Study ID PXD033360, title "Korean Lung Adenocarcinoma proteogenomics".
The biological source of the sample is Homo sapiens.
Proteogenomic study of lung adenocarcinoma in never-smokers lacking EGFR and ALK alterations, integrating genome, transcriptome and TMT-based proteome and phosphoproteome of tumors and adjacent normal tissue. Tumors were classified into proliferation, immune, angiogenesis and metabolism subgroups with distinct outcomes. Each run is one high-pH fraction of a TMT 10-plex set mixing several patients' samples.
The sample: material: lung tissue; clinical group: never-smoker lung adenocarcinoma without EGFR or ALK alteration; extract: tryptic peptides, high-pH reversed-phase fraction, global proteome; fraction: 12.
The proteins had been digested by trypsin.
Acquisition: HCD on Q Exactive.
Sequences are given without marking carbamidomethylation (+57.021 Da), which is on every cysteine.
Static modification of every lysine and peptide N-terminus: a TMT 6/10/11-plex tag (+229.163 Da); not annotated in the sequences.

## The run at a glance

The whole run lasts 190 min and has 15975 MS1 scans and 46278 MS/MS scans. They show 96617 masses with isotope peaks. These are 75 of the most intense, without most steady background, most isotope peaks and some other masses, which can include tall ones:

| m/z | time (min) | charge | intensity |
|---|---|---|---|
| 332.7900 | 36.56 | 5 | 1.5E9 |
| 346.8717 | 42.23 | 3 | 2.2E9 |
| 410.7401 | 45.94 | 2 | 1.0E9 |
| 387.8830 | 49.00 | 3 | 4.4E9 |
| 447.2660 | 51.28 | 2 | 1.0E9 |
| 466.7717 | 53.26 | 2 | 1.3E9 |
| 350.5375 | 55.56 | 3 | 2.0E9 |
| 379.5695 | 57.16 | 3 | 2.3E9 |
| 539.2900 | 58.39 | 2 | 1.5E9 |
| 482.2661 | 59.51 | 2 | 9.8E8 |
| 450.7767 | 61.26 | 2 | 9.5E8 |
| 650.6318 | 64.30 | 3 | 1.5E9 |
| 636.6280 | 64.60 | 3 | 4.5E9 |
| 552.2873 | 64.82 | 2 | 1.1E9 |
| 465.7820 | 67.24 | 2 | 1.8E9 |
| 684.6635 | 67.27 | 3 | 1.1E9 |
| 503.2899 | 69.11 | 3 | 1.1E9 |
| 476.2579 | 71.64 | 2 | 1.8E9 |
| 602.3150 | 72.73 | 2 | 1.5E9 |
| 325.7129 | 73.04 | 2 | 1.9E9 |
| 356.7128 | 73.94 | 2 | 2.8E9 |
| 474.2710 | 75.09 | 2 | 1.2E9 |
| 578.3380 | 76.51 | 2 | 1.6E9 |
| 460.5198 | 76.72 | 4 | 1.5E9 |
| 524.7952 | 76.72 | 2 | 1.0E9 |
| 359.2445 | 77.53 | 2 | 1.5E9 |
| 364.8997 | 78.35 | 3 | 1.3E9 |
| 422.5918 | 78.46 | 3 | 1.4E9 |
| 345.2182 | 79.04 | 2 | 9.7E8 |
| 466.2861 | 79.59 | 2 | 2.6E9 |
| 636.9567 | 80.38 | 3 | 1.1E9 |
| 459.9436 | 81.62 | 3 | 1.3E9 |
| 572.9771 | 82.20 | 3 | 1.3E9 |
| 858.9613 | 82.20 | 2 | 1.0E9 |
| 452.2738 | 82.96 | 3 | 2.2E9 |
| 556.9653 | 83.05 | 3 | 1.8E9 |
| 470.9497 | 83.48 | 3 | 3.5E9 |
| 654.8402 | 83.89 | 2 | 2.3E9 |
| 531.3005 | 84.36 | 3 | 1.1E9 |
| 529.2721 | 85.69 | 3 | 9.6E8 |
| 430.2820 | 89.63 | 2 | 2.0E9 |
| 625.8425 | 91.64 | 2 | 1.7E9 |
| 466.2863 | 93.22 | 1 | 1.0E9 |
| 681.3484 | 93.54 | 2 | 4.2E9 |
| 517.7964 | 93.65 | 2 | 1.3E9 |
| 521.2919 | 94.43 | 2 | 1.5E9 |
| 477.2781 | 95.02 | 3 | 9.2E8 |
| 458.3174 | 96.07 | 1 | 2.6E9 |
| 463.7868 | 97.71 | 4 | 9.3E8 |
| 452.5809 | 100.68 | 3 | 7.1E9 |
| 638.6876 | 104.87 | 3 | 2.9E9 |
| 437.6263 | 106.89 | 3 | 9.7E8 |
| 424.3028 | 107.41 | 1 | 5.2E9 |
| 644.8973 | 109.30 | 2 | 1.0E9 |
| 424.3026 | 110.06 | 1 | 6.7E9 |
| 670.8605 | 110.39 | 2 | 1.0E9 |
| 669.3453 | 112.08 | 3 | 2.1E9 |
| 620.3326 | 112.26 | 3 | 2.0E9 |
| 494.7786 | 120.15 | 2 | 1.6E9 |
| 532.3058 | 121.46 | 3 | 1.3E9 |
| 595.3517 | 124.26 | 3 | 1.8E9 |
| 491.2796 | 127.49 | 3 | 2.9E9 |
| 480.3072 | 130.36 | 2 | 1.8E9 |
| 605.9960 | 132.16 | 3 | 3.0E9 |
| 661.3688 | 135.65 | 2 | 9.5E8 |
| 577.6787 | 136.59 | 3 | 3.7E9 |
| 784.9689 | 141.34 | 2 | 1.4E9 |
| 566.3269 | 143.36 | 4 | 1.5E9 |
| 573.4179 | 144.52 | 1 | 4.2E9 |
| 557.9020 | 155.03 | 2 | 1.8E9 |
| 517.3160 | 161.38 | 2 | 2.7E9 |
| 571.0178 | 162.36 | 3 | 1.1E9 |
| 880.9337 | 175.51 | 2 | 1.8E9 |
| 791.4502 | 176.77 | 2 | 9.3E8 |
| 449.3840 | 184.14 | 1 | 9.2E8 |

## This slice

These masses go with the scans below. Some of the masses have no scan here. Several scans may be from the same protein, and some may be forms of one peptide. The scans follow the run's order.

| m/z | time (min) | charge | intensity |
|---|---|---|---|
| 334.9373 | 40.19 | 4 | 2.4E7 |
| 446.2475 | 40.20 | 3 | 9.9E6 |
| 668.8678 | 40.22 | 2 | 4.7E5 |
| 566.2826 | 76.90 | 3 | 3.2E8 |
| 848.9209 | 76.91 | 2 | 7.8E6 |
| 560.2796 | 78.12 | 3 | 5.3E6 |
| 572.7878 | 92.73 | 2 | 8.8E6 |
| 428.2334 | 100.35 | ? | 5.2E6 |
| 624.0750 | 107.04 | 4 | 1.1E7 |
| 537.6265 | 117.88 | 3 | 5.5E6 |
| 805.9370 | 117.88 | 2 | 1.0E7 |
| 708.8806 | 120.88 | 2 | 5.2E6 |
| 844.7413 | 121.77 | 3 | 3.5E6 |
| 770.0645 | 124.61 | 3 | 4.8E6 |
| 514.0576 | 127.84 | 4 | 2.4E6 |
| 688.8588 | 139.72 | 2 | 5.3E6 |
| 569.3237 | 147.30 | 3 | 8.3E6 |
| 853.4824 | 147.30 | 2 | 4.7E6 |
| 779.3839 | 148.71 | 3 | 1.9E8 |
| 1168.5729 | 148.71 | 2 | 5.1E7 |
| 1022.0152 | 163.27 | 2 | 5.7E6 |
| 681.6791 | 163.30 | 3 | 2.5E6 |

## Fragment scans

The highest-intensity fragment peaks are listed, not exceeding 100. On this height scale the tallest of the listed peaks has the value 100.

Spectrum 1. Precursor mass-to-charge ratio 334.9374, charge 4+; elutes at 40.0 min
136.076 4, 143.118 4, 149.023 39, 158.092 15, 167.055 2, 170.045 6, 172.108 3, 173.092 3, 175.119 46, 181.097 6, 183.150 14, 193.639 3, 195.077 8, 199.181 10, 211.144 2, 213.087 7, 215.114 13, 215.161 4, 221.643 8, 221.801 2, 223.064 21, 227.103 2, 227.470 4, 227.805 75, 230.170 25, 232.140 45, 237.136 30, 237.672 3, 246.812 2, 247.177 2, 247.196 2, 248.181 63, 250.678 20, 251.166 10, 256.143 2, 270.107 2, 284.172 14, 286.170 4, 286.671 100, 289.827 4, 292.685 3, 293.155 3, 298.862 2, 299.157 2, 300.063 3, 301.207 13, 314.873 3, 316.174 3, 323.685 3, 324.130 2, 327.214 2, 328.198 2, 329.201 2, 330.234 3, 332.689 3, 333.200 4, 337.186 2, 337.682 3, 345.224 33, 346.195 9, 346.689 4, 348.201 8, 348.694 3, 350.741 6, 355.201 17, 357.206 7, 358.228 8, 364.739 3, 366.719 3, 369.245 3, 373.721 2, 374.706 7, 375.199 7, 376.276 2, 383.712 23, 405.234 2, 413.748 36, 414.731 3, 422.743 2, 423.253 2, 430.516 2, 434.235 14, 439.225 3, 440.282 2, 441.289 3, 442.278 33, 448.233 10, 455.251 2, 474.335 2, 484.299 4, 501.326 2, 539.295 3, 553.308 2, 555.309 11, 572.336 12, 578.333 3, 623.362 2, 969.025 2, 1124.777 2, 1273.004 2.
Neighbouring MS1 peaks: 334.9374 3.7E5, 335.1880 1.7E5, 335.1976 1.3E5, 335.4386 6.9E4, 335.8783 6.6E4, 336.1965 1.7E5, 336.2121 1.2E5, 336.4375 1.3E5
Peptide: RADHGEPIGR [high, 99%]
Protein: Heat shock protein HSP 90-beta (HSP90AB1, P08238)
Peak annotations:
- y1-NH3, 158.092
- y1, 175.119
- int(PI-CO), 183.150
- b1²⁺, 193.639
- int(PI), 211.144
- y2-NH3, 215.114
- y4²⁺, 221.643
- int(EP), 227.103
- whole tag, 230.170
- y2, 232.140
- b4³⁺, 237.136
- b5³⁺, 256.143
- b3²⁺, 286.671
- b6³⁺, 299.157
- int(ADH), 324.130
- y3-H2O, 327.214
- y3-NH3, 328.198
- y3, 345.224
- b4-H2O²⁺, 346.195
- b4-NH3²⁺, 346.689
- b4²⁺, 355.201
- b5-H2O²⁺, 374.706
- b5-NH3²⁺, 375.199
- b5²⁺, 383.712
- b6-H2O²⁺, 439.225
- b2-NH3, 440.282
- y4, 442.278
- b6²⁺, 448.233
- b3-NH3, 555.309
- b3, 572.336

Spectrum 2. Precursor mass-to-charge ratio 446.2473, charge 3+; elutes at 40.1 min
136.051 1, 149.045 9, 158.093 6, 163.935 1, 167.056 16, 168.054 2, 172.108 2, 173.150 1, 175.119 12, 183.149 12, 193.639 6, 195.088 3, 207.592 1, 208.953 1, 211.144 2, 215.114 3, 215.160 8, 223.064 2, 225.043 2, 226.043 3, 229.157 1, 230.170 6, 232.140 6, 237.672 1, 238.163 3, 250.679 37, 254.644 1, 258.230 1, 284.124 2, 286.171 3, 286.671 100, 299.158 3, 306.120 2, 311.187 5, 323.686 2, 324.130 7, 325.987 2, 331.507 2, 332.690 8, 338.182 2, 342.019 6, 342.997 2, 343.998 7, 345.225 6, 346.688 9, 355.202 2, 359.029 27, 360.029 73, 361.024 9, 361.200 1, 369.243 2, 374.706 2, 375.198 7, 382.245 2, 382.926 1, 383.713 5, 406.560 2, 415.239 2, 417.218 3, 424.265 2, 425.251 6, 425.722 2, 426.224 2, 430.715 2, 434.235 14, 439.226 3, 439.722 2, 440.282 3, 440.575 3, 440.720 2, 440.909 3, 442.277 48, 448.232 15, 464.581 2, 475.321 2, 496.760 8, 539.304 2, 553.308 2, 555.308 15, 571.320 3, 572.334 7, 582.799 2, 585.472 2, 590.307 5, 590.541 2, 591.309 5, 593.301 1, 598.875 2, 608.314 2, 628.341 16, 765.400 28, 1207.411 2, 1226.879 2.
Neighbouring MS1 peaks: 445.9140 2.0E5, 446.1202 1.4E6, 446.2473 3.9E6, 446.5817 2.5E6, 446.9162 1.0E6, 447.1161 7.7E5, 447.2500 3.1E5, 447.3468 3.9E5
Same neutral mass as scan 1, in a different charge state and at about the same time. The peaks in common include scan 1's b3²⁺, b4²⁺, b5²⁺, b6²⁺, y1, y2, y3 and y4.
Peptide: RADHGEPIGR [high, 99%]
Protein: Heat shock protein HSP 90-beta (HSP90AB1, P08238)
Peak annotations:
- y1-NH3, 158.093
- y1, 175.119
- int(PI-CO), 183.149
- b1²⁺, 193.639
- int(HG), 195.088
- int(PI), 211.144
- y2-NH3, 215.114
- b2²⁺, 229.157
- whole tag, 230.170
- y2, 232.140
- int(GEP), 284.124
- b3²⁺, 286.671
- int(ADH), 324.130
- y3, 345.225
- b4-NH3²⁺, 346.688
- b4²⁺, 355.202
- b5-H2O²⁺, 374.706
- b5-NH3²⁺, 375.198
- b5²⁺, 383.713
- y4-H2O, 424.265
- y4-NH3, 425.251
- b6-H2O²⁺, 439.226
- b6-NH3²⁺, 439.722
- b2-NH3, 440.282
- parent-NH3³⁺, 440.575
- y8²⁺, 440.720
- parent-NH3³⁺ iso1, 440.909
- y4, 442.277
- b6²⁺, 448.232
- b7²⁺, 496.760
- b3-NH3, 555.308
- y5, 571.320
- b3, 572.334
- y6, 628.341
- y7, 765.400

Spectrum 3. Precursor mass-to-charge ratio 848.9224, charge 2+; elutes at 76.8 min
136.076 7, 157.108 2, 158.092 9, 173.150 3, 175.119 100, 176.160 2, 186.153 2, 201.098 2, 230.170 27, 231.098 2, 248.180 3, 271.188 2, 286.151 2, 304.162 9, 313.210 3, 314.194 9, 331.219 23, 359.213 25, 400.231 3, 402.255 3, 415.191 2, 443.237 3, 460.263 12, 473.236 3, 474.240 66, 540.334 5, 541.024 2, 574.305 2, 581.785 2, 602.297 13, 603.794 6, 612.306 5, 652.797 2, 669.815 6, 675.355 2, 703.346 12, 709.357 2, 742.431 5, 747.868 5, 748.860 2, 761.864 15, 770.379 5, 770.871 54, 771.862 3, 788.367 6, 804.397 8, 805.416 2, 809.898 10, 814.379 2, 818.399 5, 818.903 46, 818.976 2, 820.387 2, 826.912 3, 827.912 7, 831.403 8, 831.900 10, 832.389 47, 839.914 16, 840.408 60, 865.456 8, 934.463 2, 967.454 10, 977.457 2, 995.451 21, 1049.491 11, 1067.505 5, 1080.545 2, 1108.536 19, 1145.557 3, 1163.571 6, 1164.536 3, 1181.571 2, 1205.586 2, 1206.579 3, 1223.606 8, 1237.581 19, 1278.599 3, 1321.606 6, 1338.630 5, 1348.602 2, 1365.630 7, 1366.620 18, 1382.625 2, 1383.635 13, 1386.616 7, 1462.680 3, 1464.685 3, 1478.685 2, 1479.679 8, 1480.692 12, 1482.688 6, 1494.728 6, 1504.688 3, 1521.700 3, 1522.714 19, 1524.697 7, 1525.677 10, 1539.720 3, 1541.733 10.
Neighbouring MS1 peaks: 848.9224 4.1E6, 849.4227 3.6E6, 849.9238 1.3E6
Peptide: EDQTEYLEERR [high, 99%]
Protein: Heat shock protein HSP 90-beta (HSP90AB1, P08238) (or a close relative)
Peak annotations:
- imm(Y), 136.076
- y1-H2O, 157.108
- y1-NH3, 158.092
- y1, 175.119
- whole tag, 230.170
- int(TE), 231.098
- int(ER), 286.151
- y2-H2O, 313.210
- y2-NH3, 314.194
- y2, 331.219
- b1, 359.213
- int(EER), 415.191
- y3-NH3, 443.237
- y3, 460.263
- b2, 474.240
- a3, 574.305
- b3, 602.297
- y9-NH3²⁺, 603.794
- y9²⁺, 612.306
- y10²⁺, 669.815
- a4, 675.355
- b4, 703.346
- b10²⁺, 761.864
- a5, 804.397
- b5-H2O, 814.379
- b5, 832.389
- parent-H2O²⁺, 839.914
- parent-NH3²⁺, 840.408
- y6, 865.456
- a6, 967.454
- b6, 995.451
- a7, 1080.545
- b7, 1108.536
- y9-H2O, 1205.586
- y9-NH3, 1206.579
- y9, 1223.606
- b8, 1237.581
- y10-NH3, 1321.606
- y10, 1338.630
- b9-H2O, 1348.602
- b9, 1366.620
- a10, 1494.728
- b10, 1522.714

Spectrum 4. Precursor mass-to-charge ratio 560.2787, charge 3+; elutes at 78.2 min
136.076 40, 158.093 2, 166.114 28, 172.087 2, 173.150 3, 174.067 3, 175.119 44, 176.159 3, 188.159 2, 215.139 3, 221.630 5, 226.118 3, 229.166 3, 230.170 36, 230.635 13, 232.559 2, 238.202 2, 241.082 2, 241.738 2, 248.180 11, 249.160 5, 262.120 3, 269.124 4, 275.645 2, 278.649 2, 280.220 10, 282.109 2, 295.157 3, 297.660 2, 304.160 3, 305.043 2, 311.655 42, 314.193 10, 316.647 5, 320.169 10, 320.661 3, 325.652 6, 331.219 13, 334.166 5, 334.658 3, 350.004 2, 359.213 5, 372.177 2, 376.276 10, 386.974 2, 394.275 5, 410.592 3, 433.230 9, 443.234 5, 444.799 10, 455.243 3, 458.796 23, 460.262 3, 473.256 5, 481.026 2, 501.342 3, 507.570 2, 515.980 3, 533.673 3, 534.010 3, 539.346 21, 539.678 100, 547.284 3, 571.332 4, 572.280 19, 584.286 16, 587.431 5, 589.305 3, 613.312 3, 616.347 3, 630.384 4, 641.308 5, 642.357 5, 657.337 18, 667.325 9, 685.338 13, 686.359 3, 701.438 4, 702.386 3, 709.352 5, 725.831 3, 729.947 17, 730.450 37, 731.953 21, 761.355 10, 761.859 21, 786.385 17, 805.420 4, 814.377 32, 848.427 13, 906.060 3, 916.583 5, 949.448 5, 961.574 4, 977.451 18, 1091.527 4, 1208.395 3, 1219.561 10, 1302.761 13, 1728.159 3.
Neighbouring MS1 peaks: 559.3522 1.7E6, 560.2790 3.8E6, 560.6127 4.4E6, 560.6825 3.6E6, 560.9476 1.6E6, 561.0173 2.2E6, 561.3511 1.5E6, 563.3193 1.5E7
Relative to scan 3, the neutral mass is about 18.02 Da lighter. Recurring here: that scan's b1, y1, y2 and y3. Shifted by that mass: that scan's b3 to 584.286, b4 to 685.338, b5 to 814.377, b8 to 1219.561.
Peptide: ED[Dehydrated]QTEYLEERR [fairly high, 85%]
Protein: Heat shock protein HSP 90-beta (HSP90AB1, P08238) (or a close relative)
Peak annotations:
- imm(Y), 136.076
- y1-NH3, 158.093
- y2²⁺, 166.114
- y1, 175.119
- y3-H2O²⁺, 221.630
- whole tag, 230.170
- y3²⁺, 230.635
- y4²⁺, 295.157
- y2-NH3, 314.193
- y2, 331.219
- b1, 359.213
- int(LEE), 372.177
- y6²⁺, 433.230
- y3-NH3, 443.234
- y3, 460.262
- y4-NH3, 572.280
- b3, 584.286
- y4, 589.305
- a4, 657.337
- b4-H2O, 667.325
- b4, 685.338
- y5, 702.386
- a5, 786.385
- b5, 814.377
- y6-NH3, 848.427
- b8, 1219.561

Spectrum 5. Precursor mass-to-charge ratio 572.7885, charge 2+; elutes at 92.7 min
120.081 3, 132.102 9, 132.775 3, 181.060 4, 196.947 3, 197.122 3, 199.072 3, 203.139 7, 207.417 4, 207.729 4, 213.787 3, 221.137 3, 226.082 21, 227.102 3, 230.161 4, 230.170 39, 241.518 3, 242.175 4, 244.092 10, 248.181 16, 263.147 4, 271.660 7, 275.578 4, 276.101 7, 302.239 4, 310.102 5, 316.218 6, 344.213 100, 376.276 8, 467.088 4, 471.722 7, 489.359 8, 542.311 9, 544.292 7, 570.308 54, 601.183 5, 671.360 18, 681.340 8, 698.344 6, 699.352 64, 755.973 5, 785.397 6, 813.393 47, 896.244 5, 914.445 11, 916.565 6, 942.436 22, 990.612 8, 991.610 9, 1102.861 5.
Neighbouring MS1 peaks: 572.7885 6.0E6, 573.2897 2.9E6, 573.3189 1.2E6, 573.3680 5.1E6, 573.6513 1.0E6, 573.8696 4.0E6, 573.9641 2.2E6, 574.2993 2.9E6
Peptide: NPEENEAI [high, 99%]
Protein: Pulmonary surfactant-associated protein A1 (SFTPA1, Q8IWL2) (or a close relative)
Peak annotations:
- y1, 132.102
- y2, 203.139
- int(EN-H2O), 226.082
- int(PE), 227.102
- whole tag, 230.170
- int(EN), 244.092
- a1, 316.218
- b1, 344.213
- a3, 542.311
- b3, 570.308
- a4, 671.360
- b4-H2O, 681.340
- b4, 699.352
- a5, 785.397
- b5, 813.393
- a6, 914.445
- b6, 942.436

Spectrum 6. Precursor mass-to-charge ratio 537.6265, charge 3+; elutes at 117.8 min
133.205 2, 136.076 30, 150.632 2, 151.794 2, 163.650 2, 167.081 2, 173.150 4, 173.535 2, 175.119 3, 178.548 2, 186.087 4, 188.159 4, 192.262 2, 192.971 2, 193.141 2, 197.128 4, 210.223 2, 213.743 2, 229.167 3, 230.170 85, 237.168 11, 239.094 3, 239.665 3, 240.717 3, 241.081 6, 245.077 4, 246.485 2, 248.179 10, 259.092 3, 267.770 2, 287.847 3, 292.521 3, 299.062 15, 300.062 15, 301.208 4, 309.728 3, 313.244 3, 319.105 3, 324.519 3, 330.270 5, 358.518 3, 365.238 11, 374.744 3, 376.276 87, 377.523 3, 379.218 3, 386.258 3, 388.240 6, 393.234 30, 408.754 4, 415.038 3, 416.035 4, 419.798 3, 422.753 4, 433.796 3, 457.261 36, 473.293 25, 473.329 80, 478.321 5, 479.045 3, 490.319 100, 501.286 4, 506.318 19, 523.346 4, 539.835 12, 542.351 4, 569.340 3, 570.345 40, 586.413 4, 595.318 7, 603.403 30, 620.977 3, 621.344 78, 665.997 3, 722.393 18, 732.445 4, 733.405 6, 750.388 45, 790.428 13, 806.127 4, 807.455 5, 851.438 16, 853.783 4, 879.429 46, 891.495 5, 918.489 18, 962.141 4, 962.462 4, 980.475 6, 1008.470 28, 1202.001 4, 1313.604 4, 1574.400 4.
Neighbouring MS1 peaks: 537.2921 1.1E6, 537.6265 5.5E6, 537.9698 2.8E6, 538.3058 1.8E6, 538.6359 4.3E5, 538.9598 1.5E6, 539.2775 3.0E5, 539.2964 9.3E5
Peptide: YIDQ[Deamidated]EELNK [high, 99%]
Protein: Heat shock protein HSP 90-beta (HSP90AB1, P08238) (or a close relative)
Peak annotations:
- imm(Y), 136.076
- whole tag, 230.170
- int(Q[Deamidated]E-H2O), 241.081
- int(DQ[Deamidated]), 245.077
- int(Q[Deamidated]E), 259.092
- a1, 365.238
- y1, 376.276
- b1, 393.234
- y2-NH3, 473.293
- a2, 478.321
- y2, 490.319
- b2, 506.318
- y3, 603.403
- b3, 621.344
- a4, 722.393
- y4, 732.445
- b4, 750.388
- a5, 851.438
- b5, 879.429
- a6, 980.475
- b6, 1008.470

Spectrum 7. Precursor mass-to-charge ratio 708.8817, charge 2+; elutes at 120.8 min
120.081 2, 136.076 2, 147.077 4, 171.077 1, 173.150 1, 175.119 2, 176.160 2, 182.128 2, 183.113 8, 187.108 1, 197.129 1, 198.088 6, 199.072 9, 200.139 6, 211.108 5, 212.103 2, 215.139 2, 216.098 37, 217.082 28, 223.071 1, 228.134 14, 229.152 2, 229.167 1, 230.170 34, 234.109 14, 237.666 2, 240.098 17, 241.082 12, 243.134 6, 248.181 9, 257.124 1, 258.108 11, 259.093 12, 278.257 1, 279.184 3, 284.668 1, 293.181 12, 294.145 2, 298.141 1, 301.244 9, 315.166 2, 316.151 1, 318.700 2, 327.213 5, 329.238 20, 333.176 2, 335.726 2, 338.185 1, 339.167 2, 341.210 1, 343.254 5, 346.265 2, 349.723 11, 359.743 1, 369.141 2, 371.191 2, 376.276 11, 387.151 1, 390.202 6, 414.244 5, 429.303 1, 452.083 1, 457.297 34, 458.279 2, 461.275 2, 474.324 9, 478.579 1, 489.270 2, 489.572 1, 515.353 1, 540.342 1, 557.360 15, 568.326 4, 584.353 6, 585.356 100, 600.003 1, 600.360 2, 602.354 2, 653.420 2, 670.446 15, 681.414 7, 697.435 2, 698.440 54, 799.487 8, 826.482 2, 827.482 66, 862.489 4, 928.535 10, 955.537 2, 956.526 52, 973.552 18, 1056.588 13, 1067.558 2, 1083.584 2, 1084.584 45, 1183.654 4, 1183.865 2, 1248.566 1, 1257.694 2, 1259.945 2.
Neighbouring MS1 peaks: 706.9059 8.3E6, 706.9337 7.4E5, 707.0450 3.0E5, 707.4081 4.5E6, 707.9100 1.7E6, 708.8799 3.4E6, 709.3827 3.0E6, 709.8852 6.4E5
Peptide: VQQLEEQVQS [high, 99%]
Protein: EMILIN-1 (EMILIN1, Q9Y6C2)
Peak annotations:
- int(QV-CO), 200.139
- int(LE-CO), 215.139
- y2-H2O, 216.098
- y2-NH3, 217.082
- int(QV), 228.134
- whole tag, 230.170
- y2, 234.109
- int(EQ-H2O), 240.098
- int(EE-H2O), 241.082
- int(LE), 243.134
- int(QQ), 257.124
- int(EQ), 258.108
- int(EE), 259.093
- a1, 301.244
- y3-H2O, 315.166
- y3-NH3, 316.151
- b1, 329.238
- y3, 333.176
- int(EEQ-H2O), 369.141
- int(QLE), 371.191
- int(EEQ), 387.151
- a2, 429.303
- b2, 457.297
- a3, 557.360
- b3-NH3, 568.326
- b3, 585.356
- a4, 670.446
- b4-NH3, 681.414
- b4, 698.440
- a5, 799.487
- b5, 827.482
- a6, 928.535
- b6, 956.526
- a7, 1056.588
- b7-NH3, 1067.558
- b7, 1084.584
- b8, 1183.654

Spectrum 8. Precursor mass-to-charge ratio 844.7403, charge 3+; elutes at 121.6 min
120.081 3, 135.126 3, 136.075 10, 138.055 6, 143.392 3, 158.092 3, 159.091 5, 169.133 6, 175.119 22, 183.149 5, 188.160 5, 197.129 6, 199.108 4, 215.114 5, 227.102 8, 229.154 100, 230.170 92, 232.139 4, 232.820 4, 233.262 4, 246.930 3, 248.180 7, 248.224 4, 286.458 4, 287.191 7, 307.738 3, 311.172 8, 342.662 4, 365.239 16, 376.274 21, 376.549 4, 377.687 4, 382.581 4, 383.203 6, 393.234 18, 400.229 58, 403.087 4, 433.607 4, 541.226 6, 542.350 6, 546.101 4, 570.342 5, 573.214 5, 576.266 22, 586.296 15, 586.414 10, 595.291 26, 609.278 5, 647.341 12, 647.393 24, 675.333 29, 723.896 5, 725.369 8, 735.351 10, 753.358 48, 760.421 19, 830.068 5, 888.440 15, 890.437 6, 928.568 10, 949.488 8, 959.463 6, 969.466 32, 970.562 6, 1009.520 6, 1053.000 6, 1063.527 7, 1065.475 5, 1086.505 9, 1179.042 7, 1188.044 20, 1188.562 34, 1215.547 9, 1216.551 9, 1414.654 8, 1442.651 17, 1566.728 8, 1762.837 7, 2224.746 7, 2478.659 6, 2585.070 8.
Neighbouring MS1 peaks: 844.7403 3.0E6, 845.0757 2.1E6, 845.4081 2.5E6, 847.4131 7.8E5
Peptide: YSDGTPVNYTNWYRGEPAGR [fairly high, 90%]
Protein: Pulmonary surfactant-associated protein A1 (SFTPA1, Q8IWL2) (or a close relative)
Peak annotations:
- imm(Y), 136.075
- y1-NH3, 158.092
- imm(W), 159.091
- y1, 175.119
- y2-NH3, 215.114
- whole tag, 230.170
- y2, 232.139
- int(PVN), 311.172
- a1, 365.239
- y4-NH3, 383.203
- b1, 393.234
- y4, 400.229
- y6, 586.296
- b3, 595.291
- y7-NH3, 725.369
- y12²⁺, 735.351
- b5, 753.358
- y8-NH3, 888.440
- y15²⁺, 890.437
- b7, 949.488
- y17²⁺, 969.466
- b8, 1063.527
- y10-NH3, 1188.562
- y13-NH3, 1566.728
- y15-NH3, 1762.837

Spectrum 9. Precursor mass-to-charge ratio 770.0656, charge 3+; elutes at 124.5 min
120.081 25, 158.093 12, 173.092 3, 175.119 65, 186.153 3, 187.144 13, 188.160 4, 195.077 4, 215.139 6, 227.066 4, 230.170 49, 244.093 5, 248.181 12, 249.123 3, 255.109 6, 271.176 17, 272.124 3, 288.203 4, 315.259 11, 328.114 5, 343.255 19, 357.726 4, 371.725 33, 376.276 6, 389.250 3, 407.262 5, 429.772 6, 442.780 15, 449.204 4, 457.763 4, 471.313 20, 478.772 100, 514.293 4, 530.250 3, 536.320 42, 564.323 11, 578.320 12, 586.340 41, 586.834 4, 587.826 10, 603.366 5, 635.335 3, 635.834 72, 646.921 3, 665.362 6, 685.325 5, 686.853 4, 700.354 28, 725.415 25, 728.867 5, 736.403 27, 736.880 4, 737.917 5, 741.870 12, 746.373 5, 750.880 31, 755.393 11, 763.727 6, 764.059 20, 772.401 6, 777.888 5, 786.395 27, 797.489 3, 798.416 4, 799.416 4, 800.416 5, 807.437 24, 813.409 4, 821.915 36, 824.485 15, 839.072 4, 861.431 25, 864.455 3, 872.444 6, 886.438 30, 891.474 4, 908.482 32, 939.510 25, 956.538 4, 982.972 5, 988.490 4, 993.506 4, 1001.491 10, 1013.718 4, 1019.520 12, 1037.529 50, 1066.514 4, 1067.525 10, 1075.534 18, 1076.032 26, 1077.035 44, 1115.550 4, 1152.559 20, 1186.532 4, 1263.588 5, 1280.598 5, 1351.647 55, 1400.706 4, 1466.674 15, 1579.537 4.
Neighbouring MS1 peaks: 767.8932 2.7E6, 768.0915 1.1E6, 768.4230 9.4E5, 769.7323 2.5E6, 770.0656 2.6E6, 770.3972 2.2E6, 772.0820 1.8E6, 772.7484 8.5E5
Peptide: LQDRVDAQDETAAEFTLR at M+1 [high, 99%]
Protein: EMILIN-1 (EMILIN1, Q9Y6C2)
Peak annotations:
- imm(F), 120.081
- y1-NH3, 158.093
- int(TA), 173.092
- y1, 175.119
- int(TL-CO), 187.144
- int(TL), 215.139
- whole tag, 230.170
- int(QD), 244.093
- int(FT), 249.123
- y2-NH3, 271.176
- int(AAE), 272.124
- y2, 288.203
- a1, 315.259
- b1, 343.255
- b4²⁺, 371.725
- y3, 389.250
- int(AEFT), 449.204
- b2, 471.313
- b6²⁺, 478.772
- b7²⁺, 514.293
- y4, 536.320
- b8²⁺, 578.320
- b3, 586.340
- b9²⁺, 635.834
- y5, 665.362
- b10²⁺, 700.354
- b4-NH3, 725.415
- y6, 736.403
- b11-H2O²⁺, 741.870
- b11²⁺, 750.880
- parent-H2O³⁺, 763.727
- parent-NH3³⁺, 764.059
- b12-NH3²⁺, 777.888
- b12²⁺, 786.395
- y7, 807.437
- b13-NH3²⁺, 813.409
- b13²⁺, 821.915
- b5-NH3, 824.485
- y15²⁺, 861.431
- b14²⁺, 886.438
- y8, 908.482
- b6-NH3, 939.510
- b6, 956.538
- y17²⁺, 982.972
- b16-H2O²⁺, 1001.491
- y9-H2O, 1019.520
- y9, 1037.529
- y10, 1152.559
- y11-NH3, 1263.588
- y12, 1351.647
- y13, 1466.674

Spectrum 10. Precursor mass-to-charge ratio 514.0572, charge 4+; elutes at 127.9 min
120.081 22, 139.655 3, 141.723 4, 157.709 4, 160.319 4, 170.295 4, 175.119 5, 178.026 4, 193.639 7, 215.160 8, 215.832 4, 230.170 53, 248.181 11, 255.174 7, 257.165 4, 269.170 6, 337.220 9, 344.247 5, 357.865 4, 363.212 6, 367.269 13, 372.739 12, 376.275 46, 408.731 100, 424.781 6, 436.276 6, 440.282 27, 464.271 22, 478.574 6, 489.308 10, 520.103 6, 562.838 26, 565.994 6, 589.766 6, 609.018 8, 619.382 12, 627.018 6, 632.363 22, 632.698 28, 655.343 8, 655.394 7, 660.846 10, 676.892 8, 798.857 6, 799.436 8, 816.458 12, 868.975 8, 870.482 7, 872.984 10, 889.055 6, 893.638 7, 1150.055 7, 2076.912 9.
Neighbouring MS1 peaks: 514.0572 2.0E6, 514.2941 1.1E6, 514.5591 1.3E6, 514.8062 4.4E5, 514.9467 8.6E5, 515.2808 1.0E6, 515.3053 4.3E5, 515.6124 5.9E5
Peptide: RAPFDLFEN[Deamidated]KK [high, 99%]
Protein: Heat shock protein HSP 90-beta (HSP90AB1, P08238) (or a close relative)
Peak annotations:
- imm(F), 120.081
- b1²⁺, 193.639
- whole tag, 230.170
- b3-NH3²⁺, 269.170
- y2²⁺, 367.269
- y1, 376.275
- b5²⁺, 408.731
- y3²⁺, 424.781
- b2-NH3, 440.282
- y4²⁺, 489.308
- y5²⁺, 562.838
- y6²⁺, 619.382
- b9²⁺, 660.846
- y7²⁺, 676.892
- b5-NH3, 799.436
- b5, 816.458

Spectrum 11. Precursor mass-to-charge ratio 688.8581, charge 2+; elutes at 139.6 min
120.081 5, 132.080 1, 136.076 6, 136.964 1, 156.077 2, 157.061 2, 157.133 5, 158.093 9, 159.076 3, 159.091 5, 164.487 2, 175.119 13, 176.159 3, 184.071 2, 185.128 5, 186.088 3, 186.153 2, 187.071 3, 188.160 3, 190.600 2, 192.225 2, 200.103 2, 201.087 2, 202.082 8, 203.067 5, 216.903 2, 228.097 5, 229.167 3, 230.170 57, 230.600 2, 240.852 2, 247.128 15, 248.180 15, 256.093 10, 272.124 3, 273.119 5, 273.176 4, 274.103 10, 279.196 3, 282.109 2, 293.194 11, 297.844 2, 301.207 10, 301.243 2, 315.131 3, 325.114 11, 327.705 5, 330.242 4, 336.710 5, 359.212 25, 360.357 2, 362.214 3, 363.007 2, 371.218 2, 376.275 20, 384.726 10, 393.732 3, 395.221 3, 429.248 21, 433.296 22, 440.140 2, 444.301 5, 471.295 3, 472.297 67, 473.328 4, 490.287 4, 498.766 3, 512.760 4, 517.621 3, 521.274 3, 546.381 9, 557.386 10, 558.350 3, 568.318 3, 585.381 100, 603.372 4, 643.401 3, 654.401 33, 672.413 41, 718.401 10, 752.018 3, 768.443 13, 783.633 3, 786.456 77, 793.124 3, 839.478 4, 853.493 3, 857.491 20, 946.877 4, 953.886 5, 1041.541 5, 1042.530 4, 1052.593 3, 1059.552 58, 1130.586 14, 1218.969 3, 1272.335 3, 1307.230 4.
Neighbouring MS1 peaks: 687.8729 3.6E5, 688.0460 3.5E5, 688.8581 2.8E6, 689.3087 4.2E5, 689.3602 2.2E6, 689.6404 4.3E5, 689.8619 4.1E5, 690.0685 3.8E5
Peptide: ELISNASDALD [high, 99%]
Protein: Heat shock protein HSP 90-beta (HSP90AB1, P08238) (or a close relative)
Peak annotations:
- int(AL-CO), 157.133
- int(NA-CO), 158.093
- int(AS), 159.076
- int(SN-H2O), 184.071
- int(AL), 185.128
- int(NA), 186.088
- int(DA), 187.071
- int(SN), 202.082
- int(SD), 203.067
- whole tag, 230.170
- y2, 247.128
- int(ASD-H2O), 256.093
- int(SNA), 273.119
- int(ASD), 274.103
- b1, 359.212
- a2, 444.301
- b2, 472.297
- a3, 557.386
- b3, 585.381
- b4-H2O, 654.401
- b4, 672.413
- b5-H2O, 768.443
- b5, 786.456
- b6-H2O, 839.478
- b6, 857.491
- b8-H2O, 1041.541
- b8-NH3, 1042.530
- b8, 1059.552
- b9, 1130.586

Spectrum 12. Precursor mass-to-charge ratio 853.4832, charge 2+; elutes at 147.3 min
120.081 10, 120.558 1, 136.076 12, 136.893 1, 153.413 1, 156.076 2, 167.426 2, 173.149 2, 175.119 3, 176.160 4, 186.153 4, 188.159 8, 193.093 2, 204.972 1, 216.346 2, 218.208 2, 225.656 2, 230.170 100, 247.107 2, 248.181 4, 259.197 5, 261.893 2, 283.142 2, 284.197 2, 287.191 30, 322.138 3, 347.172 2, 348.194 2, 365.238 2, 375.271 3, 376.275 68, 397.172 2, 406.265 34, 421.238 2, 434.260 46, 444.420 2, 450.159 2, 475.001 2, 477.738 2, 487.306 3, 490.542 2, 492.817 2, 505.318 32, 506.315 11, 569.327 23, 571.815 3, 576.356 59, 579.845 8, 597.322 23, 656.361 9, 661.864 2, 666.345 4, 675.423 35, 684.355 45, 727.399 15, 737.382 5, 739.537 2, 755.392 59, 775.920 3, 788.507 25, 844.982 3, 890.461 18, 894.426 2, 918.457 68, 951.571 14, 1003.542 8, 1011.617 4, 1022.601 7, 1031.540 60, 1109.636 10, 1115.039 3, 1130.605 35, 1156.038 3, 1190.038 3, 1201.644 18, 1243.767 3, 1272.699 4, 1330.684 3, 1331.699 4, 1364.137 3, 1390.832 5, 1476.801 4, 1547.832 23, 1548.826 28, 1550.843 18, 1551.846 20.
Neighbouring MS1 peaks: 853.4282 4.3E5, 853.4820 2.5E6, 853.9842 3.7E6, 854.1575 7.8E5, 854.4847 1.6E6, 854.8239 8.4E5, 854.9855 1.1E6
Peptide: GFYSAYLVAEK [high, 99%]
Protein: Heat shock protein HSP 90-beta (HSP90AB1, P08238) (or a close relative)
Peak annotations:
- imm(F), 120.081
- imm(Y), 136.076
- whole tag, 230.170
- a1, 259.197
- int(LVA), 284.197
- b1, 287.191
- int(YSA), 322.138
- int(AYL), 348.194
- y1, 376.275
- a2, 406.265
- b2, 434.260
- y2-H2O, 487.306
- y2, 505.318
- a3, 569.327
- y3, 576.356
- b3, 597.322
- a4, 656.361
- b4-H2O, 666.345
- y4, 675.423
- b4, 684.355
- a5, 727.399
- b5-H2O, 737.382
- b5, 755.392
- y5, 788.507
- a6, 890.461
- b6, 918.457
- y6, 951.571
- a7, 1003.542
- y7, 1022.601
- b7, 1031.540
- y8, 1109.636
- b8, 1130.605
- b9, 1201.644
- y9, 1272.699
- b10, 1330.684
- b10 iso1, 1331.699

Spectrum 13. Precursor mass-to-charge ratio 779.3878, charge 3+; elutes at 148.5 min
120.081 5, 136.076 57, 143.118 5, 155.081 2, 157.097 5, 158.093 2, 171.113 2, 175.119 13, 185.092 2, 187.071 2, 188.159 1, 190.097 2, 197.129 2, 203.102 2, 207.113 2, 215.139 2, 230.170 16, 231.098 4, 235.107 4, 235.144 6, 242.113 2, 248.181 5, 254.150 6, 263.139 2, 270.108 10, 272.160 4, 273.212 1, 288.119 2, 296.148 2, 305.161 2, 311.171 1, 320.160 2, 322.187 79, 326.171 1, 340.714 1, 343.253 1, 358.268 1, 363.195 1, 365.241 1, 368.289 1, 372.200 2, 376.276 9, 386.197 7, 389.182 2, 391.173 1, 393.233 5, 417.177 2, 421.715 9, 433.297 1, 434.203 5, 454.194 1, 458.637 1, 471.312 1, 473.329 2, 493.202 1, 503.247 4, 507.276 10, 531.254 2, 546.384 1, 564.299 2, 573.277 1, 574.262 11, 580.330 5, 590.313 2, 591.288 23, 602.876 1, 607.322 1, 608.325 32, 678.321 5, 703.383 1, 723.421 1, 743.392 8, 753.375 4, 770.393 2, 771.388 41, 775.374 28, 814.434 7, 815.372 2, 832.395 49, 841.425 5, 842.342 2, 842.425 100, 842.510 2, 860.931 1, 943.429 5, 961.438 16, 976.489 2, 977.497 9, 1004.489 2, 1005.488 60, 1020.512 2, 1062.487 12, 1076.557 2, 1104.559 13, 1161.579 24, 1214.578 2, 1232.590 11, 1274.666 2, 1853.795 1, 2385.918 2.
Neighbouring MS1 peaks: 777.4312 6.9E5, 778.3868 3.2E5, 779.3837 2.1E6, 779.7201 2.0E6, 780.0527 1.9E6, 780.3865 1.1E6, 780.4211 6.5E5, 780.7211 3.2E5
Peptide: YNTYAYVGLTEGPSPGDFR [high, 99%]
Protein: Pulmonary surfactant-associated protein A1 (SFTPA1, Q8IWL2) (or a close relative)
Peak annotations:
- imm(F), 120.081
- imm(Y), 136.076
- int(GL-CO), 143.118
- int(GP), 155.081
- int(VG), 157.097
- y1-NH3, 158.093
- int(GL), 171.113
- y1, 175.119
- int(PS), 185.092
- int(EG), 187.071
- int(LT-H2O), 197.129
- int(TE-CO), 203.102
- int(YA-CO), 207.113
- int(LT), 215.139
- whole tag, 230.170
- int(TE), 231.098
- int(YA), 235.107
- int(YV-CO), 235.144
- int(GPS), 242.113
- int(GLT-H2O), 254.150
- int(YV), 263.139
- int(PGD), 270.108
- int(GLT), 272.160
- int(TEG), 288.119
- y5²⁺, 296.148
- y2-NH3, 305.161
- int(YVG), 320.160
- y2, 322.187
- a1, 365.241
- b1, 393.233
- int(PGDF), 417.177
- int(PSPGD), 454.194
- b2, 507.276
- y5-H2O, 573.277
- y5-NH3, 574.262
- a3, 580.330
- b3-H2O, 590.313
- y5, 591.288
- b3, 608.325
- y6, 678.321
- a4, 743.392
- b4-H2O, 753.375
- b4, 771.388
- y7, 775.374
- a5, 814.434
- y8-NH3, 815.372
- y8, 832.395
- b5, 842.425
- y9-H2O, 943.429
- y9, 961.438
- a6, 977.497
- b6, 1005.488
- y10, 1062.487
- a7, 1076.557
- b7, 1104.559
- b8, 1161.579
- y12-H2O, 1214.578
- y12, 1232.590
- b9, 1274.666

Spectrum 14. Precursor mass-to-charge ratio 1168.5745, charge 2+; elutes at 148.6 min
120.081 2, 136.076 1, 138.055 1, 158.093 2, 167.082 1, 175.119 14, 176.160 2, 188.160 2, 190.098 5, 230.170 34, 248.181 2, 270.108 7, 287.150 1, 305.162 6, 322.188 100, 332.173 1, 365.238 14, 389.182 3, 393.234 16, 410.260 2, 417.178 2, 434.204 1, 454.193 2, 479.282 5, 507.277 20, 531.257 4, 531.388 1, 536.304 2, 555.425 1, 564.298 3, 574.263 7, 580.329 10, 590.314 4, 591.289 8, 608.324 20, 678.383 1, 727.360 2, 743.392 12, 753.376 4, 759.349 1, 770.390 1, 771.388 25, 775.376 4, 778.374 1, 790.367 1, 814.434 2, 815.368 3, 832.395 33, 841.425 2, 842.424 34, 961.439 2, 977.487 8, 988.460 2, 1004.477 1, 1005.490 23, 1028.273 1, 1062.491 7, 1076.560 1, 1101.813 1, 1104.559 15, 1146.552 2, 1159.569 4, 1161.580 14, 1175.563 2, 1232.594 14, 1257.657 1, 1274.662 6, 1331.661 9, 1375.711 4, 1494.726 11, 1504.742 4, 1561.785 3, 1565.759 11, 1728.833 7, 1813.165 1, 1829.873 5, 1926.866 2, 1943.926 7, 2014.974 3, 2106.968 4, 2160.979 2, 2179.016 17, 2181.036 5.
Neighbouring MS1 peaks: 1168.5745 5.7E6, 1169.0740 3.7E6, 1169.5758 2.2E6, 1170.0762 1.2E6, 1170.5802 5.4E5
The same neutral mass as scan 13, at another charge and at about the same time. The peaks in common include scan 13's y1, y2, y5, y7, y8, y9, y10 and y12.
Peptide: YNTYAYVGLTEGPSPGDFR [high, 99%]
Protein: Pulmonary surfactant-associated protein A1 (SFTPA1, Q8IWL2) (or a close relative)
Peak annotations:
- imm(F), 120.081
- imm(Y), 136.076
- y1-NH3, 158.093
- y1, 175.119
- whole tag, 230.170
- int(PGD), 270.108
- y2-NH3, 305.162
- y2, 322.188
- a1, 365.238
- b1, 393.234
- int(PGDF), 417.178
- int(PSPGD), 454.193
- a2, 479.282
- b2, 507.277
- y5-NH3, 574.263
- a3, 580.329
- b3-H2O, 590.314
- y5, 591.289
- b3, 608.324
- a4, 743.392
- b4-H2O, 753.376
- b4, 771.388
- y7, 775.376
- a5, 814.434
- y8-NH3, 815.368
- y8, 832.395
- b5, 842.424
- y9, 961.439
- b6-NH3, 988.460
- b6, 1005.490
- y10, 1062.491
- a7, 1076.560
- b7, 1104.559
- parent-H2O²⁺, 1159.569
- b8, 1161.580
- y11, 1175.563
- y12, 1232.594
- b9, 1274.662
- y13, 1331.661
- b10, 1375.711
- y14, 1494.726
- b11, 1504.742
- b12, 1561.785
- y15, 1565.759
- y16, 1728.833
- y17, 1829.873
- y18, 1943.926
- b17, 2014.974

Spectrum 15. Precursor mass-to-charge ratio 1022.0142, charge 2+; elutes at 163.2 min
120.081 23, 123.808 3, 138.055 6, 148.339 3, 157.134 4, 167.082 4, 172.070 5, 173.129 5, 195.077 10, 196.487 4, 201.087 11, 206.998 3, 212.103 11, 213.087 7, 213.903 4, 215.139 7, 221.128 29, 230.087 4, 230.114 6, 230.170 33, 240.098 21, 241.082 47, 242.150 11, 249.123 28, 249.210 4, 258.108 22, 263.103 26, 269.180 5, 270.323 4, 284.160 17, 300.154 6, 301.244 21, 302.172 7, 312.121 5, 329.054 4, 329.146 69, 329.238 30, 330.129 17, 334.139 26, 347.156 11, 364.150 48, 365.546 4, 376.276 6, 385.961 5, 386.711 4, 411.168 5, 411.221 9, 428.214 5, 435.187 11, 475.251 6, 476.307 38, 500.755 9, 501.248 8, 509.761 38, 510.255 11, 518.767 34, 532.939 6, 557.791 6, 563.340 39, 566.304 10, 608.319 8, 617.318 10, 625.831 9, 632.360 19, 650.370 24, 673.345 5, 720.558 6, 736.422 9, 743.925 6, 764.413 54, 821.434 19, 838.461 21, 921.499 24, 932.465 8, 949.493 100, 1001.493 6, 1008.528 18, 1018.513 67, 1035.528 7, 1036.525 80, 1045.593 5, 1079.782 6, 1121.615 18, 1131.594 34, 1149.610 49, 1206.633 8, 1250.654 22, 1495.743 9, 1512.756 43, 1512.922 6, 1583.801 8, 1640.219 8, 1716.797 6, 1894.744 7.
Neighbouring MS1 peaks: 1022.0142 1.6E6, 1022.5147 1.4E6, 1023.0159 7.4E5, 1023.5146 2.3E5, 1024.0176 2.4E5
Peptide: VFSSNGQSITFDAIQEA [high, 99%]
Protein: Pulmonary surfactant-associated protein A1 (SFTPA1, Q8IWL2) (or a close relative)
Peak annotations:
- imm(F), 120.081
- int(NG), 172.070
- y2-H2O, 201.087
- int(IT), 215.139
- int(TF-CO), 221.128
- int(QE-CO), 230.114
- whole tag, 230.170
- int(QE-H2O), 240.098
- int(IQ), 242.150
- int(TF), 249.123
- int(QE), 258.108
- int(FD), 263.103
- int(SIT-H2O), 284.160
- int(DAI), 300.154
- a1, 301.244
- int(SIT), 302.172
- y3-H2O, 329.146
- b1, 329.238
- y3-NH3, 330.129
- int(FDA), 334.139
- y3, 347.156
- int(TFD), 364.150
- int(DAIQ), 428.214
- int(TFDA), 435.187
- b2, 476.307
- b3, 563.340
- b4-H2O, 632.360
- b4, 650.370
- a5, 736.422
- b5, 764.413
- b6, 821.434
- a7, 921.499
- b7-NH3, 932.465
- b7, 949.493
- a8, 1008.528
- b8-H2O, 1018.513
- b8, 1036.525
- a9, 1121.615
- b9-H2O, 1131.594
- b9, 1149.610
- b10, 1250.654
- b12, 1512.756
- b13, 1583.801

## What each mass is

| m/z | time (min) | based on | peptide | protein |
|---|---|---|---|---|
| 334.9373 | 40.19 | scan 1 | RADHGEPIGR | HSP90AB1 |
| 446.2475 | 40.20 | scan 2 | RADHGEPIGR | HSP90AB1 |
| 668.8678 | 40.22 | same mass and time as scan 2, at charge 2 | RADHGEPIGR | HSP90AB1 |
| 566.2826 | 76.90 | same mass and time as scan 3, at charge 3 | EDQTEYLEERR | HSP90AB1 (or a close relative) |
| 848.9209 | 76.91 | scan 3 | EDQTEYLEERR | HSP90AB1 (or a close relative) |
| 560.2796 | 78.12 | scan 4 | ED[Dehydrated]QTEYLEERR | HSP90AB1 (or a close relative) |
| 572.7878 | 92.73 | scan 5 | NPEENEAI | SFTPA1 (or a close relative) |
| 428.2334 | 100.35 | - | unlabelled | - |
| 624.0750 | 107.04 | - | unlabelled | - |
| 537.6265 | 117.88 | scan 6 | YIDQ[Deamidated]EELNK | HSP90AB1 (or a close relative) |
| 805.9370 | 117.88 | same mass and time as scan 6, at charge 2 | YIDQ[Deamidated]EELNK | HSP90AB1 (or a close relative) |
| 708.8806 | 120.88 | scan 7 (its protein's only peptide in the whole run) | VQQLEEQVQS | EMILIN1 (rests on one peptide) |
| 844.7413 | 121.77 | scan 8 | YSDGTPVNYTNWYRGEPAGR | SFTPA1 (or a close relative) |
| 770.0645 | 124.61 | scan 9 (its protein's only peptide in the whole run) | LQDRVDAQDETAAEFTLR at M+1 | EMILIN1 (rests on one peptide) |
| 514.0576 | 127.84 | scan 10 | RAPFDLFEN[Deamidated]KK | HSP90AB1 (or a close relative) |
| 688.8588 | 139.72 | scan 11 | ELISNASDALD | HSP90AB1 (or a close relative) |
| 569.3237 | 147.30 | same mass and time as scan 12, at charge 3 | GFYSAYLVAEK | HSP90AB1 (or a close relative) |
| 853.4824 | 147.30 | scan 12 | GFYSAYLVAEK | HSP90AB1 (or a close relative) |
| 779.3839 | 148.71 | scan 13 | YNTYAYVGLTEGPSPGDFR | SFTPA1 (or a close relative) |
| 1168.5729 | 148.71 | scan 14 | YNTYAYVGLTEGPSPGDFR | SFTPA1 (or a close relative) |
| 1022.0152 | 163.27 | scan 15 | VFSSNGQSITFDAIQEA | SFTPA1 (or a close relative) |
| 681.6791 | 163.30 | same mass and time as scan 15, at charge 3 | VFSSNGQSITFDAIQEA | SFTPA1 (or a close relative) |

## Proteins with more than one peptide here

- Scans 1, 2, 3, 4, 6, 10, 11 and 12: 6 peptides of Heat shock protein HSP 90-beta (HSP90AB1, P08238). These scans cover residues 42-52, 132-142, 168-177, 187-197, 276-284 and 338-348 of its 724 residues. 5 of the peptides could also come from a close relative.
- Scans 5, 8, 13, 14 and 15: 4 peptides of Pulmonary surfactant-associated protein A1 (SFTPA1, Q8IWL2). These scans cover residues 138-154, 167-174 and 181-219 of its 248 residues. Each could also come from a close relative.
- Scans 7 and 9: 2 peptides of EMILIN-1 (EMILIN1, Q9Y6C2). These scans cover residues 178-187 and 542-559 of its 1016 residues.